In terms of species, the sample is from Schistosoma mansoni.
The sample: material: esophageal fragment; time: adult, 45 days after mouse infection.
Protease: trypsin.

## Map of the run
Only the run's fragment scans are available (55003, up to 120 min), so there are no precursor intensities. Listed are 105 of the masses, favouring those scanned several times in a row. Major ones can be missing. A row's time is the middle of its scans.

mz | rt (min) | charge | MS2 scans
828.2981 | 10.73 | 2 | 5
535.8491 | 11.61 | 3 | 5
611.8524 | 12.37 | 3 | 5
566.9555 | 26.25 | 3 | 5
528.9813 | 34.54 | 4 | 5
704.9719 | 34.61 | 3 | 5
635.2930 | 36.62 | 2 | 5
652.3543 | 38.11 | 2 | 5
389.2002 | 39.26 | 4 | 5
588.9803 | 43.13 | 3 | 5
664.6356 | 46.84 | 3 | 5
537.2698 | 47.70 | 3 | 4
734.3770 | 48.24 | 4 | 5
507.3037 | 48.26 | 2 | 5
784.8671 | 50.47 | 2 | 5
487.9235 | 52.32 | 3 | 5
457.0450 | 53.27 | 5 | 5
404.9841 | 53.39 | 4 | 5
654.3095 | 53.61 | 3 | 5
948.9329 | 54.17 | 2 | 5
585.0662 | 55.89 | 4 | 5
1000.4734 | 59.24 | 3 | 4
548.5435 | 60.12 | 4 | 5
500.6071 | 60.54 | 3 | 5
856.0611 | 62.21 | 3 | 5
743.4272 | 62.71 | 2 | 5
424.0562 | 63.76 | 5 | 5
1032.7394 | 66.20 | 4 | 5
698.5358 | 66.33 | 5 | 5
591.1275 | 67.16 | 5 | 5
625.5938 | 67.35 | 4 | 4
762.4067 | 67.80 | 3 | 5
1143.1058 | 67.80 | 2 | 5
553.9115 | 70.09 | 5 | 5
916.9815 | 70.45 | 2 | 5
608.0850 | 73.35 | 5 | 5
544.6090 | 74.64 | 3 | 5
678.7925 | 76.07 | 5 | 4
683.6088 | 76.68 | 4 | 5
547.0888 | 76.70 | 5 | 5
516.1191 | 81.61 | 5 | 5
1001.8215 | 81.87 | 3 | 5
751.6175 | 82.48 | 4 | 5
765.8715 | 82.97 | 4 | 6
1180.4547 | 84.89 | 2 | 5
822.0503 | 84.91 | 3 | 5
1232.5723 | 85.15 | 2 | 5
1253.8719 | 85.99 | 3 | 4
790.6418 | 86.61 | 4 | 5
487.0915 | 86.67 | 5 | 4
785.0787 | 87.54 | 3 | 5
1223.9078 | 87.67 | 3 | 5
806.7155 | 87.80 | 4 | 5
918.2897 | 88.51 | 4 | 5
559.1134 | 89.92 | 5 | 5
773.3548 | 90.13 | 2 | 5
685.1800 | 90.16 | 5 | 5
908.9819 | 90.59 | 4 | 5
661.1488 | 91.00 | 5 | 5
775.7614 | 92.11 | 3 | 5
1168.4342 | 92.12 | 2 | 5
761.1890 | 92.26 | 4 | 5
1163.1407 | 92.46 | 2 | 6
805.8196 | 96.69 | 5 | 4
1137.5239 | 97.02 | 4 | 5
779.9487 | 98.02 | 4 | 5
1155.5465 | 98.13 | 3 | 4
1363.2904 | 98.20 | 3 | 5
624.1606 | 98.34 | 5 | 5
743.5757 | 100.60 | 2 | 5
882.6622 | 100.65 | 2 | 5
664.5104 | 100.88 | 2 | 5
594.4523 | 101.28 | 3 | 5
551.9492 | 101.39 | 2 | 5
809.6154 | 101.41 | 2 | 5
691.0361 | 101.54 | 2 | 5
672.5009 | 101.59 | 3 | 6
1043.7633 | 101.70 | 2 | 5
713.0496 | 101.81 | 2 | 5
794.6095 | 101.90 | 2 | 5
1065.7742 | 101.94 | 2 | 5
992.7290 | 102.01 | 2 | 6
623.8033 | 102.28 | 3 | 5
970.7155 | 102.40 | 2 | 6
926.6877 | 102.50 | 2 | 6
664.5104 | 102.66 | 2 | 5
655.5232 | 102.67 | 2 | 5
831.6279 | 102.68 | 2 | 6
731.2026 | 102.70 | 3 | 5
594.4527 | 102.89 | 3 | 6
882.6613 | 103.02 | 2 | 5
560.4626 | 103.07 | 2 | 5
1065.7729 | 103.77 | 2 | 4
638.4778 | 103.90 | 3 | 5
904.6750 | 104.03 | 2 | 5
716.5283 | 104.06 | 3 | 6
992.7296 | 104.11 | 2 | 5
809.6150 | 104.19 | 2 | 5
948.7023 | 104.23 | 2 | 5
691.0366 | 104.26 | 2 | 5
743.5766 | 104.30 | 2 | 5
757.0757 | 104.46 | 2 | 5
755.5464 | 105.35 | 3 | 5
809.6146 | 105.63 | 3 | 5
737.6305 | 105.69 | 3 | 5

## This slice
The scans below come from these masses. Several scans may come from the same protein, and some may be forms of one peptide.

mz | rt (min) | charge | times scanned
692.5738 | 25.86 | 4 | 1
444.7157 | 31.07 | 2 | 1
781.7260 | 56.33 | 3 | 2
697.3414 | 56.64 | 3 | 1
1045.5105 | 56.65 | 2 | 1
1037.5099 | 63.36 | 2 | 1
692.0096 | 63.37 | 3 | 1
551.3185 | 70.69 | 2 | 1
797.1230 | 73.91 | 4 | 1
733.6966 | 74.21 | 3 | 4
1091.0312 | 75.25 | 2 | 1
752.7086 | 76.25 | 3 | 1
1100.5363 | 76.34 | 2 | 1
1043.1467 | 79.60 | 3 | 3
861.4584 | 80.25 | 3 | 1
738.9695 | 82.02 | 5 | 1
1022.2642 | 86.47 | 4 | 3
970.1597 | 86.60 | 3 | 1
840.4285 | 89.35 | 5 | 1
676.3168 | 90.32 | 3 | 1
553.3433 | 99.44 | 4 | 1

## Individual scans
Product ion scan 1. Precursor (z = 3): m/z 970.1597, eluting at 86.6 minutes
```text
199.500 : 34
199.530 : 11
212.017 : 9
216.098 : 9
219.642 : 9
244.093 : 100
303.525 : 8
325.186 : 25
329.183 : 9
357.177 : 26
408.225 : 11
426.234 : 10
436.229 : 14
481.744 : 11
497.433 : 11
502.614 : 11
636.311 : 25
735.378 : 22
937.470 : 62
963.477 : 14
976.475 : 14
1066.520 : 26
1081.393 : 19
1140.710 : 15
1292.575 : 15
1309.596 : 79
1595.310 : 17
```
Best hit: DQIYSLELPLNTLVNEETTVAEFNR
Assignment confidence: probable, 90%
From: PIH1 domain-containing protein 1 (A0A3Q0KCV9)
Ions assigned: 436.229 y3, 636.311 y5, 735.378 y6, 937.470 y8, 1066.520 y9, 1309.596 y11, 244.093 b2, 357.177 b3, 1292.575 y11-NH3, 216.098 a2, 329.183 a3, 325.186 internal-PLN, 426.234 internal-PLNT

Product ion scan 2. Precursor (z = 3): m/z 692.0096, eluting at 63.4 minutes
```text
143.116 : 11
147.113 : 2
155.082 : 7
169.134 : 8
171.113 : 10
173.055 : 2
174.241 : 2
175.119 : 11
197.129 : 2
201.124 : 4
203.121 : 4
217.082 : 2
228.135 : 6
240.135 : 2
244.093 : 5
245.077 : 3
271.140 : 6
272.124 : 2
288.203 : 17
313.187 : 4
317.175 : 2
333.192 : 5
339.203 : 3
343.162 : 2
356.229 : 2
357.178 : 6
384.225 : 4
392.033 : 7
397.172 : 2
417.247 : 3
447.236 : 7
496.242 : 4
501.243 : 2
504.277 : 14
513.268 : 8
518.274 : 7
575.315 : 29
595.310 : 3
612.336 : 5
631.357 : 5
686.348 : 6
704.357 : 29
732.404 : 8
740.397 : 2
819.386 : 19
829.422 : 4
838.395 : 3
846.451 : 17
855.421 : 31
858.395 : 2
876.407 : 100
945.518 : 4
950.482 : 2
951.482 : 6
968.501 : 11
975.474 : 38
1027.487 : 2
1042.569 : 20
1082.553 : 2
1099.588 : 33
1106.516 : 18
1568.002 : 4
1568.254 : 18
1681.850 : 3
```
Best hit: VGNLEVQDLMVGDEASELR
Assignment confidence: confident, 99%
From: Actin-related protein 2 (A0A3Q0KJS3)
Ions assigned: 175.119 y1, 288.203 y2, 417.247 y3, 504.277 y4, 575.315 y5, 704.357 y6, 819.386 y7, 876.407 y8, 975.474 y9, 1106.516 y10, 271.140 b3, 384.225 b4, 513.268 b5, 612.336 b6, 740.397 b7, 855.421 b8, 968.501 b9, 686.348 y6-H2O, 858.395 y8-H2O, 496.242 b5-NH3, 595.310 b6-NH3, 838.395 b8-NH3, 951.482 b9-NH3, 356.229 a4, 173.055 internal-GD, 217.082 internal-SE, 228.135 internal-NL, 244.093 internal-QD, 245.077 internal-DE, 272.124 internal-VGD, 343.162 internal-VQD, 357.178 internal-NLE

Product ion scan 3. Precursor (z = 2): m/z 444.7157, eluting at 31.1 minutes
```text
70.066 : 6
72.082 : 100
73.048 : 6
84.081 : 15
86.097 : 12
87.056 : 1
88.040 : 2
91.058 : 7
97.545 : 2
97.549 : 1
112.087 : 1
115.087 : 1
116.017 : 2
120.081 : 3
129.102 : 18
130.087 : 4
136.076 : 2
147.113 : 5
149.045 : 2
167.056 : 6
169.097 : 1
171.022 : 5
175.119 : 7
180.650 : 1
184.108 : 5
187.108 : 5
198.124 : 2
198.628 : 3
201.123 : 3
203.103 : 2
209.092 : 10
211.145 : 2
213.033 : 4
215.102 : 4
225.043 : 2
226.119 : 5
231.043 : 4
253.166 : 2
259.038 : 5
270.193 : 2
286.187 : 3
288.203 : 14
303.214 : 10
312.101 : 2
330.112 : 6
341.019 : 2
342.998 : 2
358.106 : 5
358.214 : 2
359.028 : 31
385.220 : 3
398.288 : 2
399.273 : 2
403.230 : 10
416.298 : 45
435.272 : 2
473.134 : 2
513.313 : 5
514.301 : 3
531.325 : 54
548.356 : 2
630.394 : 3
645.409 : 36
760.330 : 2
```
Best hit: C[Pyro-carbamidomethyl]DVDIRK
Assignment confidence: likely, 75%
From: Actin-2 (P53471), if the peptide is right
Ions assigned: 147.113 y1, 303.214 y2, 416.298 y3, 531.325 y4, 630.394 y5, 259.038 b2, 358.106 b3, 473.134 b4, 129.102 y1-H2O, 130.087 y1-NH3, 286.187 y2-NH3, 398.288 y3-H2O, 399.273 y3-NH3, 513.313 y4-H2O, 514.301 y4-NH3, 116.017 a1, 231.043 a2, 330.112 a3, 187.108 internal-DV-CO, 215.102 internal-DV, 270.193 internal-IR, 385.220 internal-DIR, 72.082 imm. V, 84.081 imm. K-NH3, 86.097 imm. L/I, 88.040 imm. D, 112.087 imm. R-NH3

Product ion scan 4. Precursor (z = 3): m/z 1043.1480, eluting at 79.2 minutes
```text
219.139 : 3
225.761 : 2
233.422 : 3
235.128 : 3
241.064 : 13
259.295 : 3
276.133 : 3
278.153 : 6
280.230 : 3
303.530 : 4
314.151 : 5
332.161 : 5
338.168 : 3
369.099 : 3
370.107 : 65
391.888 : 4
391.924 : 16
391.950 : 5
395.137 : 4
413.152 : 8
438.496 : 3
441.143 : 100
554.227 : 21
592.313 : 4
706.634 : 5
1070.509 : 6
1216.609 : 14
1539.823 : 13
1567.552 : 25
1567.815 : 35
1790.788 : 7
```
Best hit: C[Pyro-carbamidomethyl]PEALFQPSFLGM[Oxidation]ESAGVHETTFNSIMK
Assignment confidence: unlikely, 30%
Alternatives: C[Pyro-carbamidomethyl]PEALFQP[Oxidation]SFLGMESAGVHETTFNSIMK - unlikely, 10%
The doubt is over which residue is modified.
From: Actin-2 (P53471), if the peptide is right
Ions assigned for the first candidate: 278.153 y2, 592.313 y5, 1070.509 y9, 241.064 b2, 370.107 b3, 441.143 b4, 554.227 b5, 413.152 a4, 276.133 internal-FQ, 314.151 internal-PSF-H2O, 332.161 internal-PSF

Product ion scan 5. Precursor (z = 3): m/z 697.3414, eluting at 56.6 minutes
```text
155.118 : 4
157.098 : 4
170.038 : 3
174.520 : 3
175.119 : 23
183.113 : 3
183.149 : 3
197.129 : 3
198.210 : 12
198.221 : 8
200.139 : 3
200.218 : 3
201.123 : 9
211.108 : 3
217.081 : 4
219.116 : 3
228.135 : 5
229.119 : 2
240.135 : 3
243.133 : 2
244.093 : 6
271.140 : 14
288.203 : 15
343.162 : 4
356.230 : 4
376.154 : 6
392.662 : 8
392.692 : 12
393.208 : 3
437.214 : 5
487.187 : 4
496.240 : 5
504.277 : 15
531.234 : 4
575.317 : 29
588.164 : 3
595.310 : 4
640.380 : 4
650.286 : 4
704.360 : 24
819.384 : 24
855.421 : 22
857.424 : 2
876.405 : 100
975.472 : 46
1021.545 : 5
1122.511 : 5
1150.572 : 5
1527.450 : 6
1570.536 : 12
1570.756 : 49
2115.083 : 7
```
Compared with scan 2, this peptide measures about 16.00 Da heavier. Recurring here: scan 2's y1, y2, y4, y5, y6, y7, y8 and y9. Moved by the same mass: scan 2's y10 to 1122.511.
Best hit: VGNLEVQDLM[Oxidation]VGDEASELR
Assignment confidence: confident, 99%
From: Actin-related protein 2 (A0A3Q0KJS3)
Ions assigned: 175.119 y1, 288.203 y2, 504.277 y4, 575.317 y5, 704.360 y6, 819.384 y7, 876.405 y8, 975.472 y9, 1122.511 y10, 157.098 b2, 271.140 b3, 855.421 b8, 496.240 b5-NH3, 595.310 b6-NH3, 200.139 internal-NL-CO, 201.123 internal-EV-CO, 211.108 internal-EV-H2O, 217.081 internal-SE, 228.135 internal-NL, 229.119 internal-EV, 243.133 internal-LE, 244.093 internal-QD, 343.162 internal-VQD, 376.154 internal-DLM[Oxidation]

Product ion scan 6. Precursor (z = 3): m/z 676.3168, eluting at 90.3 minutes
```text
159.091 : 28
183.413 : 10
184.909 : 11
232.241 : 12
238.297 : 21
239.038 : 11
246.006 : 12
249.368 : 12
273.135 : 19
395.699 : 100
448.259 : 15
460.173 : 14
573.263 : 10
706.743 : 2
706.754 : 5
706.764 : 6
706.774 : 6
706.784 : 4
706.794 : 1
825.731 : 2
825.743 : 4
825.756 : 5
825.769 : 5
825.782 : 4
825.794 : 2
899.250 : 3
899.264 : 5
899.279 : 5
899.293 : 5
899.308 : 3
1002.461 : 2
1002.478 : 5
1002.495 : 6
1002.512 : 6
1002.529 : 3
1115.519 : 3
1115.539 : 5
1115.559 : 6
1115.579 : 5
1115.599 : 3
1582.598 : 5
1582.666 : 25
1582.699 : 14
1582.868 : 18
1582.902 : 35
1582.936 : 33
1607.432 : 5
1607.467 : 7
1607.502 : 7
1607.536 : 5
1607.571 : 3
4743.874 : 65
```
Best hit: NWDDMIHLYDYIFGPK
Assignment confidence: possible, 60%
From: Actin-related protein 2 (A0A3Q0KJS3), if the peptide is right
Ions assigned: 448.259 y4, 1002.495 y8, 1115.579 y9, 273.135 a2, 159.091 imm. W

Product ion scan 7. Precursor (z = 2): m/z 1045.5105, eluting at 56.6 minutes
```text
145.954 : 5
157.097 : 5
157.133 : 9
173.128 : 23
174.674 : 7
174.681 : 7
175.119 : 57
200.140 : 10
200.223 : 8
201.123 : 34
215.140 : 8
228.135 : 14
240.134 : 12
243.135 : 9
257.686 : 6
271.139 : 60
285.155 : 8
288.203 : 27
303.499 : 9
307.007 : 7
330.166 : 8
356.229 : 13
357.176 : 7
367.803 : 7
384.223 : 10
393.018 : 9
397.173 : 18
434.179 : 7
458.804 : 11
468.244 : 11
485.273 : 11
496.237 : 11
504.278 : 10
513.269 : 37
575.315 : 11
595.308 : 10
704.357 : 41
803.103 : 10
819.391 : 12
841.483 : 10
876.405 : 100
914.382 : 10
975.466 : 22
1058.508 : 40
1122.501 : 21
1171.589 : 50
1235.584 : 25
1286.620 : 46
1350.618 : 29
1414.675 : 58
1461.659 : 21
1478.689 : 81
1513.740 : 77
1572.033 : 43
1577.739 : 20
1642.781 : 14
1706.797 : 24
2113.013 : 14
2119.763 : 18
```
The same neutral mass as scan 5, at another charge and at about the same time. The peaks in common include scan 5's y2, y4, y5, y6, y7, y8, y9 and y10.
Best hit: VGNLEVQDLM[Oxidation]VGDEASELR
Assignment confidence: confident, 99%
From: Actin-related protein 2 (A0A3Q0KJS3)
Ions assigned: 175.119 y1, 288.203 y2, 504.278 y4, 575.315 y5, 704.357 y6, 819.391 y7, 876.405 y8, 975.466 y9, 1122.501 y10, 1235.584 y11, 1350.618 y12, 1478.689 y13, 1577.739 y14, 1706.797 y15, 157.097 b2, 271.139 b3, 384.223 b4, 513.269 b5, 1058.508 y10-CH4SO, 1171.589 y11-CH4SO, 1286.620 y12-CH4SO, 1414.675 y13-CH4SO, 1461.659 y13-NH3, 1513.740 y14-CH4SO, 1642.781 y15-CH4SO, 496.237 b5-NH3, 595.308 b6-NH3, 356.229 a4, 485.273 a5, 200.140 internal-NL-CO, 215.140 internal-LE-CO, 228.135 internal-NL, 243.135 internal-LE, 285.155 internal-GNL, 330.166 internal-SEL, 357.176 internal-NLE

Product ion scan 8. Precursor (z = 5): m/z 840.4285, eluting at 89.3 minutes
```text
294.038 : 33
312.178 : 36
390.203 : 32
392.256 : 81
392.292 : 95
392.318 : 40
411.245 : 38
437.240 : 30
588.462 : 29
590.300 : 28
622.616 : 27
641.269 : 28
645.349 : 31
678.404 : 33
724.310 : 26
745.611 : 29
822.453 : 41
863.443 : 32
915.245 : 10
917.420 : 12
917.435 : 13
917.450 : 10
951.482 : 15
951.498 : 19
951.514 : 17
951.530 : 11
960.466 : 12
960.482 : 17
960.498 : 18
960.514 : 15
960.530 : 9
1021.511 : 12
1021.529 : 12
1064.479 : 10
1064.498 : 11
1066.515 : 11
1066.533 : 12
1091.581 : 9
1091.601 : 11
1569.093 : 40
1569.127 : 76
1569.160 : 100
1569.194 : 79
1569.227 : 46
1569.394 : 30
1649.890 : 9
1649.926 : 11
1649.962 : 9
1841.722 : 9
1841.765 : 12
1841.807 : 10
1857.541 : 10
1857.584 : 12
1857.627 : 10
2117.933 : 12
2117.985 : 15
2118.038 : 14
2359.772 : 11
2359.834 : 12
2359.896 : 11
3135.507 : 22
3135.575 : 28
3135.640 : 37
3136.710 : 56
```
Best hit: KYSVWIGGSILASLSTFQQMWISKQEYDESGPGIVHR
Assignment confidence: possible, 60%
From: Actin-2 (P53471), if the peptide is right
Ions assigned: 312.178 y2, 411.245 y3, 678.404 y6, 822.453 y8, 951.498 y9, 1066.533 y10, 1066.515 y18 2+, 1091.581 b10, 437.240 b8-H2O 2+, 960.498 b9-H2O

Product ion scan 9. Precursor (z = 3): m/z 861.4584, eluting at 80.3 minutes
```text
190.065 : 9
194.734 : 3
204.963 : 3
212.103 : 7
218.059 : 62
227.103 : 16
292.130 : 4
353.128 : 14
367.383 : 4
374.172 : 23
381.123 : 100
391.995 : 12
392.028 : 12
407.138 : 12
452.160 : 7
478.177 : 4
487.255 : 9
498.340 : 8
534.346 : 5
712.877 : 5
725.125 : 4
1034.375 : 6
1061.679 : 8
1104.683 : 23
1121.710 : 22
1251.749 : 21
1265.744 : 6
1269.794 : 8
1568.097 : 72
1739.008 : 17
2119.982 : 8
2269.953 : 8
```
Best hit: C[Carbamidomethyl]GYAGATFPEFIFPSLIGRPILR
Assignment confidence: possible, 60%
From: Actin-related protein 2 (A0A3Q0KJS3), if the peptide is right
Ions assigned: 498.340 y4, 1121.710 y10, 218.059 b2, 381.123 b3, 452.160 b4, 1104.683 y10-NH3, 1251.749 y11-NH3, 190.065 a2, 353.128 a3, 227.103 internal-PE, 292.130 internal-GYA, 374.172 internal-FPE, 487.255 internal-PEFI

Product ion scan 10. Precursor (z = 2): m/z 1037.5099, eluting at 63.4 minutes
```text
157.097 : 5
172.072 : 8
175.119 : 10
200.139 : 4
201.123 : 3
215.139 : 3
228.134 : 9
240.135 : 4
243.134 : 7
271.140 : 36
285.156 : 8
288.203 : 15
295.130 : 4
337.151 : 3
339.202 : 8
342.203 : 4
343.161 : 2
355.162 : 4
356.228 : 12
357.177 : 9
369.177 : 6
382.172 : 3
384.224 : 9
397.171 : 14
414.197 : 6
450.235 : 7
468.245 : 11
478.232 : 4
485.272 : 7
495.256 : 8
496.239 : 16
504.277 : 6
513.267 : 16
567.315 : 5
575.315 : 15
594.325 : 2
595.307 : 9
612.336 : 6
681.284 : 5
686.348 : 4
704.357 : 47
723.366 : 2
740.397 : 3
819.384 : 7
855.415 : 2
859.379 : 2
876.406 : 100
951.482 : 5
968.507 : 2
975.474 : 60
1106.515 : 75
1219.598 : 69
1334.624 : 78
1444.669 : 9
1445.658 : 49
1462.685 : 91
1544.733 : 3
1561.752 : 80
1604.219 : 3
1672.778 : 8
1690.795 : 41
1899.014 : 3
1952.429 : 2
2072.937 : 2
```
The same neutral mass as scan 2, in a different charge state and at about the same time. The peaks in common include that scan's y2, y4, y5, y6, y7, y8, y9 and y10.
Best hit: VGNLEVQDLMVGDEASELR
Assignment confidence: confident, 99%
From: Actin-related protein 2 (A0A3Q0KJS3)
Ions assigned: 175.119 y1, 288.203 y2, 504.277 y4, 575.315 y5, 704.357 y6, 819.384 y7, 876.406 y8, 975.474 y9, 1106.515 y10, 1219.598 y11, 1334.624 y12, 1462.685 y13, 1561.752 y14, 1690.795 y15, 157.097 b2, 271.140 b3, 384.224 b4, 513.267 b5, 612.336 b6, 740.397 b7, 855.415 b8, 968.507 b9, 686.348 y6-H2O, 859.379 y8-NH3, 1444.669 y13-H2O, 1445.658 y13-NH3, 1544.733 y14-NH3, 1672.778 y15-H2O, 495.256 b5-H2O, 496.239 b5-NH3, 594.325 b6-H2O, 595.307 b6-NH3, 723.366 b7-NH3, 951.482 b9-NH3, 356.228 a4, 485.272 a5, 172.072 internal-GN, 200.139 internal-NL-CO, 215.139 internal-LE-CO, 228.134 internal-NL, 243.134 internal-LE, 285.156 internal-GNL, 342.203 internal-LEV, 343.161 internal-VQD, 357.177 internal-NLE, 414.197 internal-GNLE

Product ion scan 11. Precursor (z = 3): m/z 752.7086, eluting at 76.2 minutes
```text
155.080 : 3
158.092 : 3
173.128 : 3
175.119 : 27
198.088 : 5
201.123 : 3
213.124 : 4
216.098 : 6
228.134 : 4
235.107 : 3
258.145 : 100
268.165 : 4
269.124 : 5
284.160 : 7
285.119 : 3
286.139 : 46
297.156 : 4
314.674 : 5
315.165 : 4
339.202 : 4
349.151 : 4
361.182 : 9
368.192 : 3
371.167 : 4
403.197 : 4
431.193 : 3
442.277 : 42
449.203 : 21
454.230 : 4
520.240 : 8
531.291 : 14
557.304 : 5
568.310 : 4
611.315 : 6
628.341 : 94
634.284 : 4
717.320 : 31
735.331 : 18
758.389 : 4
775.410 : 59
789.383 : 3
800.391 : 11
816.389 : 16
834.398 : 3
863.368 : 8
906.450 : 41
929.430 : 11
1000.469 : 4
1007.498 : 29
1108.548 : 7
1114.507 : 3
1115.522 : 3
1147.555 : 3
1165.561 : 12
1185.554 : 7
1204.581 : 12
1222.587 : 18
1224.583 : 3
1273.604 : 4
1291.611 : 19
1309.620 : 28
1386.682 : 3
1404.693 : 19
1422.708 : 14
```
Best hit: [Carbamidomethyl]-DLYANTVLSGGTTMFPGIADR
Assignment confidence: unlikely, 35%
From: Actin-2 (P53471), if the peptide is right
Ions assigned: 175.119 y1, 361.182 y3, 531.291 y5, 628.341 y6, 314.674 y6 2+, 775.410 y7, 906.450 y8, 1007.498 y9, 1108.548 y10, 1165.561 y11, 1222.587 y12, 1309.620 y13, 1422.708 y14, 286.139 b2, 449.203 b3, 520.240 b4, 634.284 b5, 735.331 b6, 834.398 b7, 158.092 y1-NH3, 611.315 y6-NH3, 758.389 y7-NH3, 1147.555 y11-H2O, 1204.581 y12-H2O, 1291.611 y13-H2O, 1404.693 y14-H2O, 431.193 b3-H2O, 717.320 b6-H2O, 816.389 b7-H2O, 258.145 a2, 155.080 internal-PG, 173.128 internal-TV-CO, 198.088 internal-NT-H2O, 201.123 internal-TV, 216.098 internal-NT, 235.107 internal-YA, 268.165 internal-PGI, 297.156 internal-NTV-H2O, 315.165 internal-NTV, 339.202 internal-PGIA, 349.151 internal-YAN, 454.230 internal-PGIAD

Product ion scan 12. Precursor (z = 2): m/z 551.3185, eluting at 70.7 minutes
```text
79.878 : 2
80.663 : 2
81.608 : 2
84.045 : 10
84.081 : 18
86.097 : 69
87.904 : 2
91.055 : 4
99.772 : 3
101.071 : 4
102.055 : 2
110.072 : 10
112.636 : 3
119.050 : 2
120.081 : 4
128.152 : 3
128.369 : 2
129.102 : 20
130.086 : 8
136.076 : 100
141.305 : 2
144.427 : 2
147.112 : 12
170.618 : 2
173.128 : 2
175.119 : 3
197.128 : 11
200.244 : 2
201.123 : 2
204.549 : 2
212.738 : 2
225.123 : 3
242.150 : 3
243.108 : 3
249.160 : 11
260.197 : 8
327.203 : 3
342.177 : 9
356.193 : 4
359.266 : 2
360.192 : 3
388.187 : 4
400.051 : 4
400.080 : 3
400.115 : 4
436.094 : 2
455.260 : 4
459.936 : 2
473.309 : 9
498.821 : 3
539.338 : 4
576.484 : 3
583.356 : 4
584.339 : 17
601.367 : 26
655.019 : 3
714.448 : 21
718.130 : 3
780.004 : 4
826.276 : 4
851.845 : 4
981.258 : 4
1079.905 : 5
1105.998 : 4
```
Best hit: [Gln->pyro-Glu]-QLYLQNVLK
Assignment confidence: confident, 99%
From: Actin-related protein 2 (A0A3Q0KJS3)
Ions assigned: 147.112 y1, 260.197 y2, 359.266 y3, 473.309 y4, 601.367 y5, 714.448 y6, 225.123 b2, 388.187 b3, 129.102 y1-H2O, 130.086 y1-NH3, 584.339 y5-NH3, 84.045 a1, 197.128 a2, 360.192 a3, 242.150 internal-LQ, 243.108 internal-QN, 327.203 internal-NVL, 342.177 internal-QNV, 356.193 internal-LQN, 455.260 internal-LQNV, 84.081 imm. K-NH3, 86.097 imm. L/I, 101.071 imm. Q, 136.076 imm. Y

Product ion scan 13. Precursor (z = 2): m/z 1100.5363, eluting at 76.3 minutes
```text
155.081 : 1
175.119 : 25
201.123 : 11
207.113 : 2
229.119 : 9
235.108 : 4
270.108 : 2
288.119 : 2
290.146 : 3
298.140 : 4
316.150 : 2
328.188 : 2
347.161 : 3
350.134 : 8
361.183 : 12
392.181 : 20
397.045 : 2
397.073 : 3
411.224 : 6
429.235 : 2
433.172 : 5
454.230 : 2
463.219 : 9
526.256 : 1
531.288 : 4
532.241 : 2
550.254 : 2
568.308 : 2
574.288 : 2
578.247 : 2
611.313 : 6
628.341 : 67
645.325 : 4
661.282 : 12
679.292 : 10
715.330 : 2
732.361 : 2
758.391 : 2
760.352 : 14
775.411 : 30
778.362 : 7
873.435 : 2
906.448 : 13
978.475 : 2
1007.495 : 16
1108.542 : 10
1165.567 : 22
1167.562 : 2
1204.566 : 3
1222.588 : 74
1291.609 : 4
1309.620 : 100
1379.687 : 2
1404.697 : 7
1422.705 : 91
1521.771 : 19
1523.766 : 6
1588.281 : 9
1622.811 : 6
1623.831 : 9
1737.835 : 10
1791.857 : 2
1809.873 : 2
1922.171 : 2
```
Best hit: DLYAN[Deamidated]TVLSGGTTMFPGIADR
Assignment confidence: confident, 99%
From: Actin-2 (P53471)
Ions assigned: 175.119 y1, 290.146 y2, 361.183 y3, 531.288 y5, 628.341 y6, 775.411 y7, 906.448 y8, 1007.495 y9, 1108.542 y10, 1165.567 y11, 1222.588 y12, 1309.620 y13, 1422.705 y14, 1521.771 y15, 1622.811 y16, 1737.835 y17, 229.119 b2, 392.181 b3, 463.219 b4, 578.247 b5, 679.292 b6, 778.362 b7, 978.475 b9, 611.313 y6-NH3, 758.391 y7-NH3, 574.288 y11-H2O 2+, 1204.566 y12-H2O, 1291.609 y13-H2O, 1404.697 y14-H2O, 1791.857 y18-NH3, 661.282 b6-H2O, 760.352 b7-H2O, 873.435 b8-H2O, 201.123 a2, 550.254 a5, 155.081 internal-PG, 207.113 internal-YA-CO, 235.108 internal-YA, 270.108 internal-AN[Deamidated]T-H2O, 288.119 internal-AN[Deamidated]T, 298.140 internal-N[Deamidated]TV-H2O, 316.150 internal-N[Deamidated]TV, 350.134 internal-YAN[Deamidated], 429.235 internal-N[Deamidated]TVL, 454.230 internal-PGIAD

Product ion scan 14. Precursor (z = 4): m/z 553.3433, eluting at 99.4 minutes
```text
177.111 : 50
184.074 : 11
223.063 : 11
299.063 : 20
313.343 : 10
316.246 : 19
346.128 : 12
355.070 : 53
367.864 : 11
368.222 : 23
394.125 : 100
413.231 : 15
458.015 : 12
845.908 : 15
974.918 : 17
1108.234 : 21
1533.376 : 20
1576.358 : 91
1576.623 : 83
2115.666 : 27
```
Best hit: no reliable match

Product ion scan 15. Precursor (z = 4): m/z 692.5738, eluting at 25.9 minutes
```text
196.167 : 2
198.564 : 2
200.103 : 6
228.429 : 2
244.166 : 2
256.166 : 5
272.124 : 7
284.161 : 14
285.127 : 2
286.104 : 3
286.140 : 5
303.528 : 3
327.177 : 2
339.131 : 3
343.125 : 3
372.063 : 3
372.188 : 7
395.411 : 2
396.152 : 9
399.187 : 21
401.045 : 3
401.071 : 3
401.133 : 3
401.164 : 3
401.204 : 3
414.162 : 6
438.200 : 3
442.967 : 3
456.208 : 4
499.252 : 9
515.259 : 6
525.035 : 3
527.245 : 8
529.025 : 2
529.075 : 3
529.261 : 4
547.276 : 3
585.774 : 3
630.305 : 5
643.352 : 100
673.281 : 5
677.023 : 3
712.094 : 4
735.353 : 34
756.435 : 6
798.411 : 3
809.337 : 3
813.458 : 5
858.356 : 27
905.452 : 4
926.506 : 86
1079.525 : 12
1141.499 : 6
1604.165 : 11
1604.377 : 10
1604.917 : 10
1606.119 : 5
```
Best hit: unassigned

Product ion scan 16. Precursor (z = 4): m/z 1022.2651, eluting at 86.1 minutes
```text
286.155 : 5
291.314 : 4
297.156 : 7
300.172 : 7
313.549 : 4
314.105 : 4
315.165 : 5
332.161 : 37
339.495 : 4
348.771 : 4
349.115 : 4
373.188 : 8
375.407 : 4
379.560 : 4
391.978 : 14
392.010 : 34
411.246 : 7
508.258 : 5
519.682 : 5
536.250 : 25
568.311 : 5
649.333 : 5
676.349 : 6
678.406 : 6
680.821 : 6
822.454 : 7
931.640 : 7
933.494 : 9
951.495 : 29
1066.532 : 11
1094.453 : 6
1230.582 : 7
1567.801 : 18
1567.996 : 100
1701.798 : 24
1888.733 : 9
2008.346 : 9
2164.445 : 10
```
Best hit: YSVWIGGSILASLSTFQQM[Oxidation]WISKQEYDESGPGIVHR
Assignment confidence: possible, 60%
From: Actin-2 (P53471), if the peptide is right
Ions assigned: 411.246 y3, 678.406 y6, 822.454 y8, 951.495 y9, 1066.532 y10, 1701.798 y15, 536.250 b4, 649.333 b5, 933.494 y9-H2O, 332.161 b3-H2O, 508.258 a4, 315.165 internal-IGGS, 373.188 internal-SVW

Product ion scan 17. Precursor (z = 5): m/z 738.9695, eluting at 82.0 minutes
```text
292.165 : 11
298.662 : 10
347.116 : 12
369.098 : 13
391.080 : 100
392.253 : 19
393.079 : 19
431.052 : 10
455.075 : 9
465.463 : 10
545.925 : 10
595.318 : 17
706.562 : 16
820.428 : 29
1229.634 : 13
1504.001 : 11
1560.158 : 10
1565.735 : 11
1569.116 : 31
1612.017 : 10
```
Best hit: unknown

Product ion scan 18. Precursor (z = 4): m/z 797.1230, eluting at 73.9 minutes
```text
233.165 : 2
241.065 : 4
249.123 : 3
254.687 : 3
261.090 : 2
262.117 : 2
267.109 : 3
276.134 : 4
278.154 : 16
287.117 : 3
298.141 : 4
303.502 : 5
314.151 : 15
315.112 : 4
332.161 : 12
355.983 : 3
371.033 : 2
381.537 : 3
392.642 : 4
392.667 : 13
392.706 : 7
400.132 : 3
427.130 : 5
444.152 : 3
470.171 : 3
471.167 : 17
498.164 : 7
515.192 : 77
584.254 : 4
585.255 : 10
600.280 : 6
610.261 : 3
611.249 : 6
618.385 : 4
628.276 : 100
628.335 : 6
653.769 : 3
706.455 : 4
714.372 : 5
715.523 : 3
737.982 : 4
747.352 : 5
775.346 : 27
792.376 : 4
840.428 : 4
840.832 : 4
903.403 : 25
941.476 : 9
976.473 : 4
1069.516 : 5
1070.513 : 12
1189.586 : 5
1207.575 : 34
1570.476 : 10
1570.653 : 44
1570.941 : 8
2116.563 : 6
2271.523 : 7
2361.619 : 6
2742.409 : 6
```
Best hit: [Carbamidomethyl]-C[Carbamidomethyl]PEALFQPSFLGMESAGVHETTFNSIMK
Assignment confidence: possible, 40%
From: Actin-2 (P53471), if the peptide is right
Ions assigned: 278.154 y2, 840.428 y7, 941.476 y8, 1070.513 y9, 1207.575 y10, 976.473 y18 2+, 315.112 b2, 444.152 b3, 515.192 b4, 628.276 b5, 775.346 b6, 903.403 b7, 610.261 b5-H2O, 287.117 a2, 600.280 a5, 747.352 a6, 249.123 internal-TF, 261.090 internal-ME, 262.117 internal-FN, 267.109 internal-HE, 276.134 internal-FQ, 298.141 internal-PEA, 314.151 internal-PSF-H2O, 332.161 internal-PSF

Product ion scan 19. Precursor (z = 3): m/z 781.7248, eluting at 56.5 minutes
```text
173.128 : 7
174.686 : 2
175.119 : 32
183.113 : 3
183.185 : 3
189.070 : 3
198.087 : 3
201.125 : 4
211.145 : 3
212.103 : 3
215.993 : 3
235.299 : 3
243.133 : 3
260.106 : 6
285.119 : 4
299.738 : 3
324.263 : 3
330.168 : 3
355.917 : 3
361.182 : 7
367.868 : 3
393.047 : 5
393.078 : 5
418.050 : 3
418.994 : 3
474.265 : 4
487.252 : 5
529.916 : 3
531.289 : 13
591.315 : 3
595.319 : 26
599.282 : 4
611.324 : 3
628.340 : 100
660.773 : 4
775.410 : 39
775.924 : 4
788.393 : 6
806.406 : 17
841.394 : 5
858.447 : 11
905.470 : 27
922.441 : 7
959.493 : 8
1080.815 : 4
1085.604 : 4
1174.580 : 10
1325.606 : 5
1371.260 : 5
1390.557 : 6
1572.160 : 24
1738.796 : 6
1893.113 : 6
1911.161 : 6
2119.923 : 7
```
Against scan 13, the neutral mass is about 143.09 Da heavier. The peaks in common include scan 13's y1, y3, y5, y6 and y7.
Best hit: KDLYANTVLSGGTTM[Oxidation]FPGIADR
Assignment confidence: confident, 99%
From: Actin-2 (P53471)
Ions assigned: 175.119 y1, 361.182 y3, 474.265 y4, 531.289 y5, 628.340 y6, 775.410 y7, 922.441 y8, 1325.606 y13, 591.315 b5, 806.406 b7, 905.470 b8, 611.324 y6-NH3, 858.447 y8-CH4SO, 959.493 y9-CH4SO, 1174.580 y12-CH4SO, 788.393 b7-H2O, 173.128 internal-TV-CO, 183.113 internal-TV-H2O, 201.125 internal-TV

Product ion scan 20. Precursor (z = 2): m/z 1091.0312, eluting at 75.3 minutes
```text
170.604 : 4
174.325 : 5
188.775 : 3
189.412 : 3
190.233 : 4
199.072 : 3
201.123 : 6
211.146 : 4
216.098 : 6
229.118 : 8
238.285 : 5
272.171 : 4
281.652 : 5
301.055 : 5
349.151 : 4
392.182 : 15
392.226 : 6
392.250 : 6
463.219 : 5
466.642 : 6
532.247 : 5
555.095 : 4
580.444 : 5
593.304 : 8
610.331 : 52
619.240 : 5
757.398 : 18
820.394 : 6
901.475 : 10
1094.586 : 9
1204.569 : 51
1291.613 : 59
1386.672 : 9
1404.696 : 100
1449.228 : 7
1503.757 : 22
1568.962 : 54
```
Best hit: DLYANTVLSGGTTMFPGIAD[Dehydrated]R
Assignment confidence: unlikely, 35%
From: Actin-2 (P53471), if the peptide is right
Ions assigned: 610.331 y6, 757.398 y7, 1204.569 y12, 1291.613 y13, 1404.696 y14, 1503.757 y15, 229.118 b2, 392.182 b3, 463.219 b4, 593.304 y6-NH3, 1386.672 y14-H2O, 201.123 a2, 216.098 internal-NT, 349.151 internal-YAN

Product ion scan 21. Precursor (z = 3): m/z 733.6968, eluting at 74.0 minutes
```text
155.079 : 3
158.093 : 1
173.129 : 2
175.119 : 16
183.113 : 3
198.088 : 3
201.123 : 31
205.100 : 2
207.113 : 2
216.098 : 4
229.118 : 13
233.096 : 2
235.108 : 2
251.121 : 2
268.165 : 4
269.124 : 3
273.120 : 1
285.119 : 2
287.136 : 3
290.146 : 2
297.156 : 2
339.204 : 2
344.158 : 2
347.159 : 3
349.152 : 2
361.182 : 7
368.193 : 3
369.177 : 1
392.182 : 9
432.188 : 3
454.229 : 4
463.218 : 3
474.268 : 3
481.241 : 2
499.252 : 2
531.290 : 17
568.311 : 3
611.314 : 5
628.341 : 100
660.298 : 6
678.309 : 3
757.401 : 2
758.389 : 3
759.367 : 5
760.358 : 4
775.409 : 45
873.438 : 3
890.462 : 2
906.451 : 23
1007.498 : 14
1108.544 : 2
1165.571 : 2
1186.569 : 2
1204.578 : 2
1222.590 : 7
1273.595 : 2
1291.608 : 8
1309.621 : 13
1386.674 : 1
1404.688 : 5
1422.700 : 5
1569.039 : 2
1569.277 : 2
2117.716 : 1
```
Against scan 13, the neutral mass is about 0.99 Da lighter. The peaks in common include that scan's y7, y8, y9, y10, y11, y12, y13 and y14. Moved by the same mass: that scan's b6 to 678.309.
Best hit: DLYANTVLSGGTTMFPGIADR
Assignment confidence: confident, 99%
From: Actin-2 (P53471)
Ions assigned: 175.119 y1, 290.146 y2, 361.182 y3, 474.268 y4, 531.290 y5, 628.341 y6, 775.409 y7, 906.451 y8, 1007.498 y9, 1108.544 y10, 1165.571 y11, 1222.590 y12, 1309.621 y13, 1422.700 y14, 229.118 b2, 392.182 b3, 463.218 b4, 678.309 b6, 890.462 b8, 158.093 y1-NH3, 273.120 y2-NH3, 344.158 y3-NH3, 611.314 y6-NH3, 757.401 y7-H2O, 758.389 y7-NH3, 1204.578 y12-H2O, 1291.608 y13-H2O, 1404.688 y14-H2O, 660.298 b6-H2O, 759.367 b7-H2O, 760.358 b7-NH3, 873.438 b8-NH3, 201.123 a2, 198.088 internal-NT-H2O, 205.100 internal-TM-CO, 207.113 internal-YA-CO, 216.098 internal-NT, 233.096 internal-TM, 235.108 internal-YA, 268.165 internal-PGI, 269.124 internal-ANT-H2O, 287.136 internal-ANT, 339.204 internal-PGIA, 349.152 internal-YAN, 454.229 internal-PGIAD

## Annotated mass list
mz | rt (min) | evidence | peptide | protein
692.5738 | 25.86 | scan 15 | not assigned | -
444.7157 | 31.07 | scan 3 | C[Pyro-carbamidomethyl]DVDIRK (uncertain) | Actin-2 (P53471), if the peptide is right
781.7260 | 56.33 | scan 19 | KDLYANTVLSGGTTM[Oxidation]FPGIADR | Actin-2 (P53471)
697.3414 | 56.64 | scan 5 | VGNLEVQDLM[Oxidation]VGDEASELR | Actin-related protein 2 (A0A3Q0KJS3)
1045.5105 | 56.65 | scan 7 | VGNLEVQDLM[Oxidation]VGDEASELR | Actin-related protein 2 (A0A3Q0KJS3)
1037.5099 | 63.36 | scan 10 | VGNLEVQDLMVGDEASELR | Actin-related protein 2 (A0A3Q0KJS3)
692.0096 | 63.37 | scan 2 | VGNLEVQDLMVGDEASELR | Actin-related protein 2 (A0A3Q0KJS3)
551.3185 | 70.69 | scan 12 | [Gln->pyro-Glu]-QLYLQNVLK | Actin-related protein 2 (A0A3Q0KJS3)
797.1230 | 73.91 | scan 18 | [Carbamidomethyl]-C[Carbamidomethyl]PEALFQPSFLGMESAGVHETTFNSIMK (only a guess) | Actin-2 (P53471), if the peptide is right
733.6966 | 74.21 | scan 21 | DLYANTVLSGGTTMFPGIADR | Actin-2 (P53471)
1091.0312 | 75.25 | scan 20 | DLYANTVLSGGTTMFPGIAD[Dehydrated]R (only a guess) | Actin-2 (P53471), if the peptide is right
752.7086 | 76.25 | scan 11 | [Carbamidomethyl]-DLYANTVLSGGTTMFPGIADR (only a guess) | Actin-2 (P53471), if the peptide is right
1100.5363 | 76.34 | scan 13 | DLYAN[Deamidated]TVLSGGTTMFPGIADR | Actin-2 (P53471)
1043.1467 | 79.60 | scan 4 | C[Pyro-carbamidomethyl]PEALFQPSFLGM[Oxidation]ESAGVHETTFNSIMK (only a guess) | Actin-2 (P53471), if the peptide is right
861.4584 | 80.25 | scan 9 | C[Carbamidomethyl]GYAGATFPEFIFPSLIGRPILR (uncertain) | Actin-related protein 2 (A0A3Q0KJS3), if the peptide is right
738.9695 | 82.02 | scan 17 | not assigned | -
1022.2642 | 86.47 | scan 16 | YSVWIGGSILASLSTFQQM[Oxidation]WISKQEYDESGPGIVHR (uncertain) | Actin-2 (P53471), if the peptide is right
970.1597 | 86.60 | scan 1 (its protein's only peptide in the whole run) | DQIYSLELPLNTLVNEETTVAEFNR | PIH1 domain-containing protein 1 (A0A3Q0KCV9) (rests on one peptide)
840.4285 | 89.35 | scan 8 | KYSVWIGGSILASLSTFQQMWISKQEYDESGPGIVHR (uncertain) | Actin-2 (P53471), if the peptide is right
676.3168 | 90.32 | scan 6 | NWDDMIHLYDYIFGPK (uncertain) | Actin-related protein 2 (A0A3Q0KJS3), if the peptide is right
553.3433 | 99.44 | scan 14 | not assigned | -

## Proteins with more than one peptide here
- Scans 2, 5, 7, 10 and 12: 2 peptides of Actin-related protein 2 (A0A3Q0KJS3). These scans cover residues 49-67 and 325-333 of its 396 residues. Scans 6 and 9 may belong here too.
- Scans 13, 19 and 21: 2 peptides of Actin-2 (P53471). These scans cover residues 292-313 of its 376 residues. Scans 3, 4, 8, 11, 16, 18 and 20 may belong here too.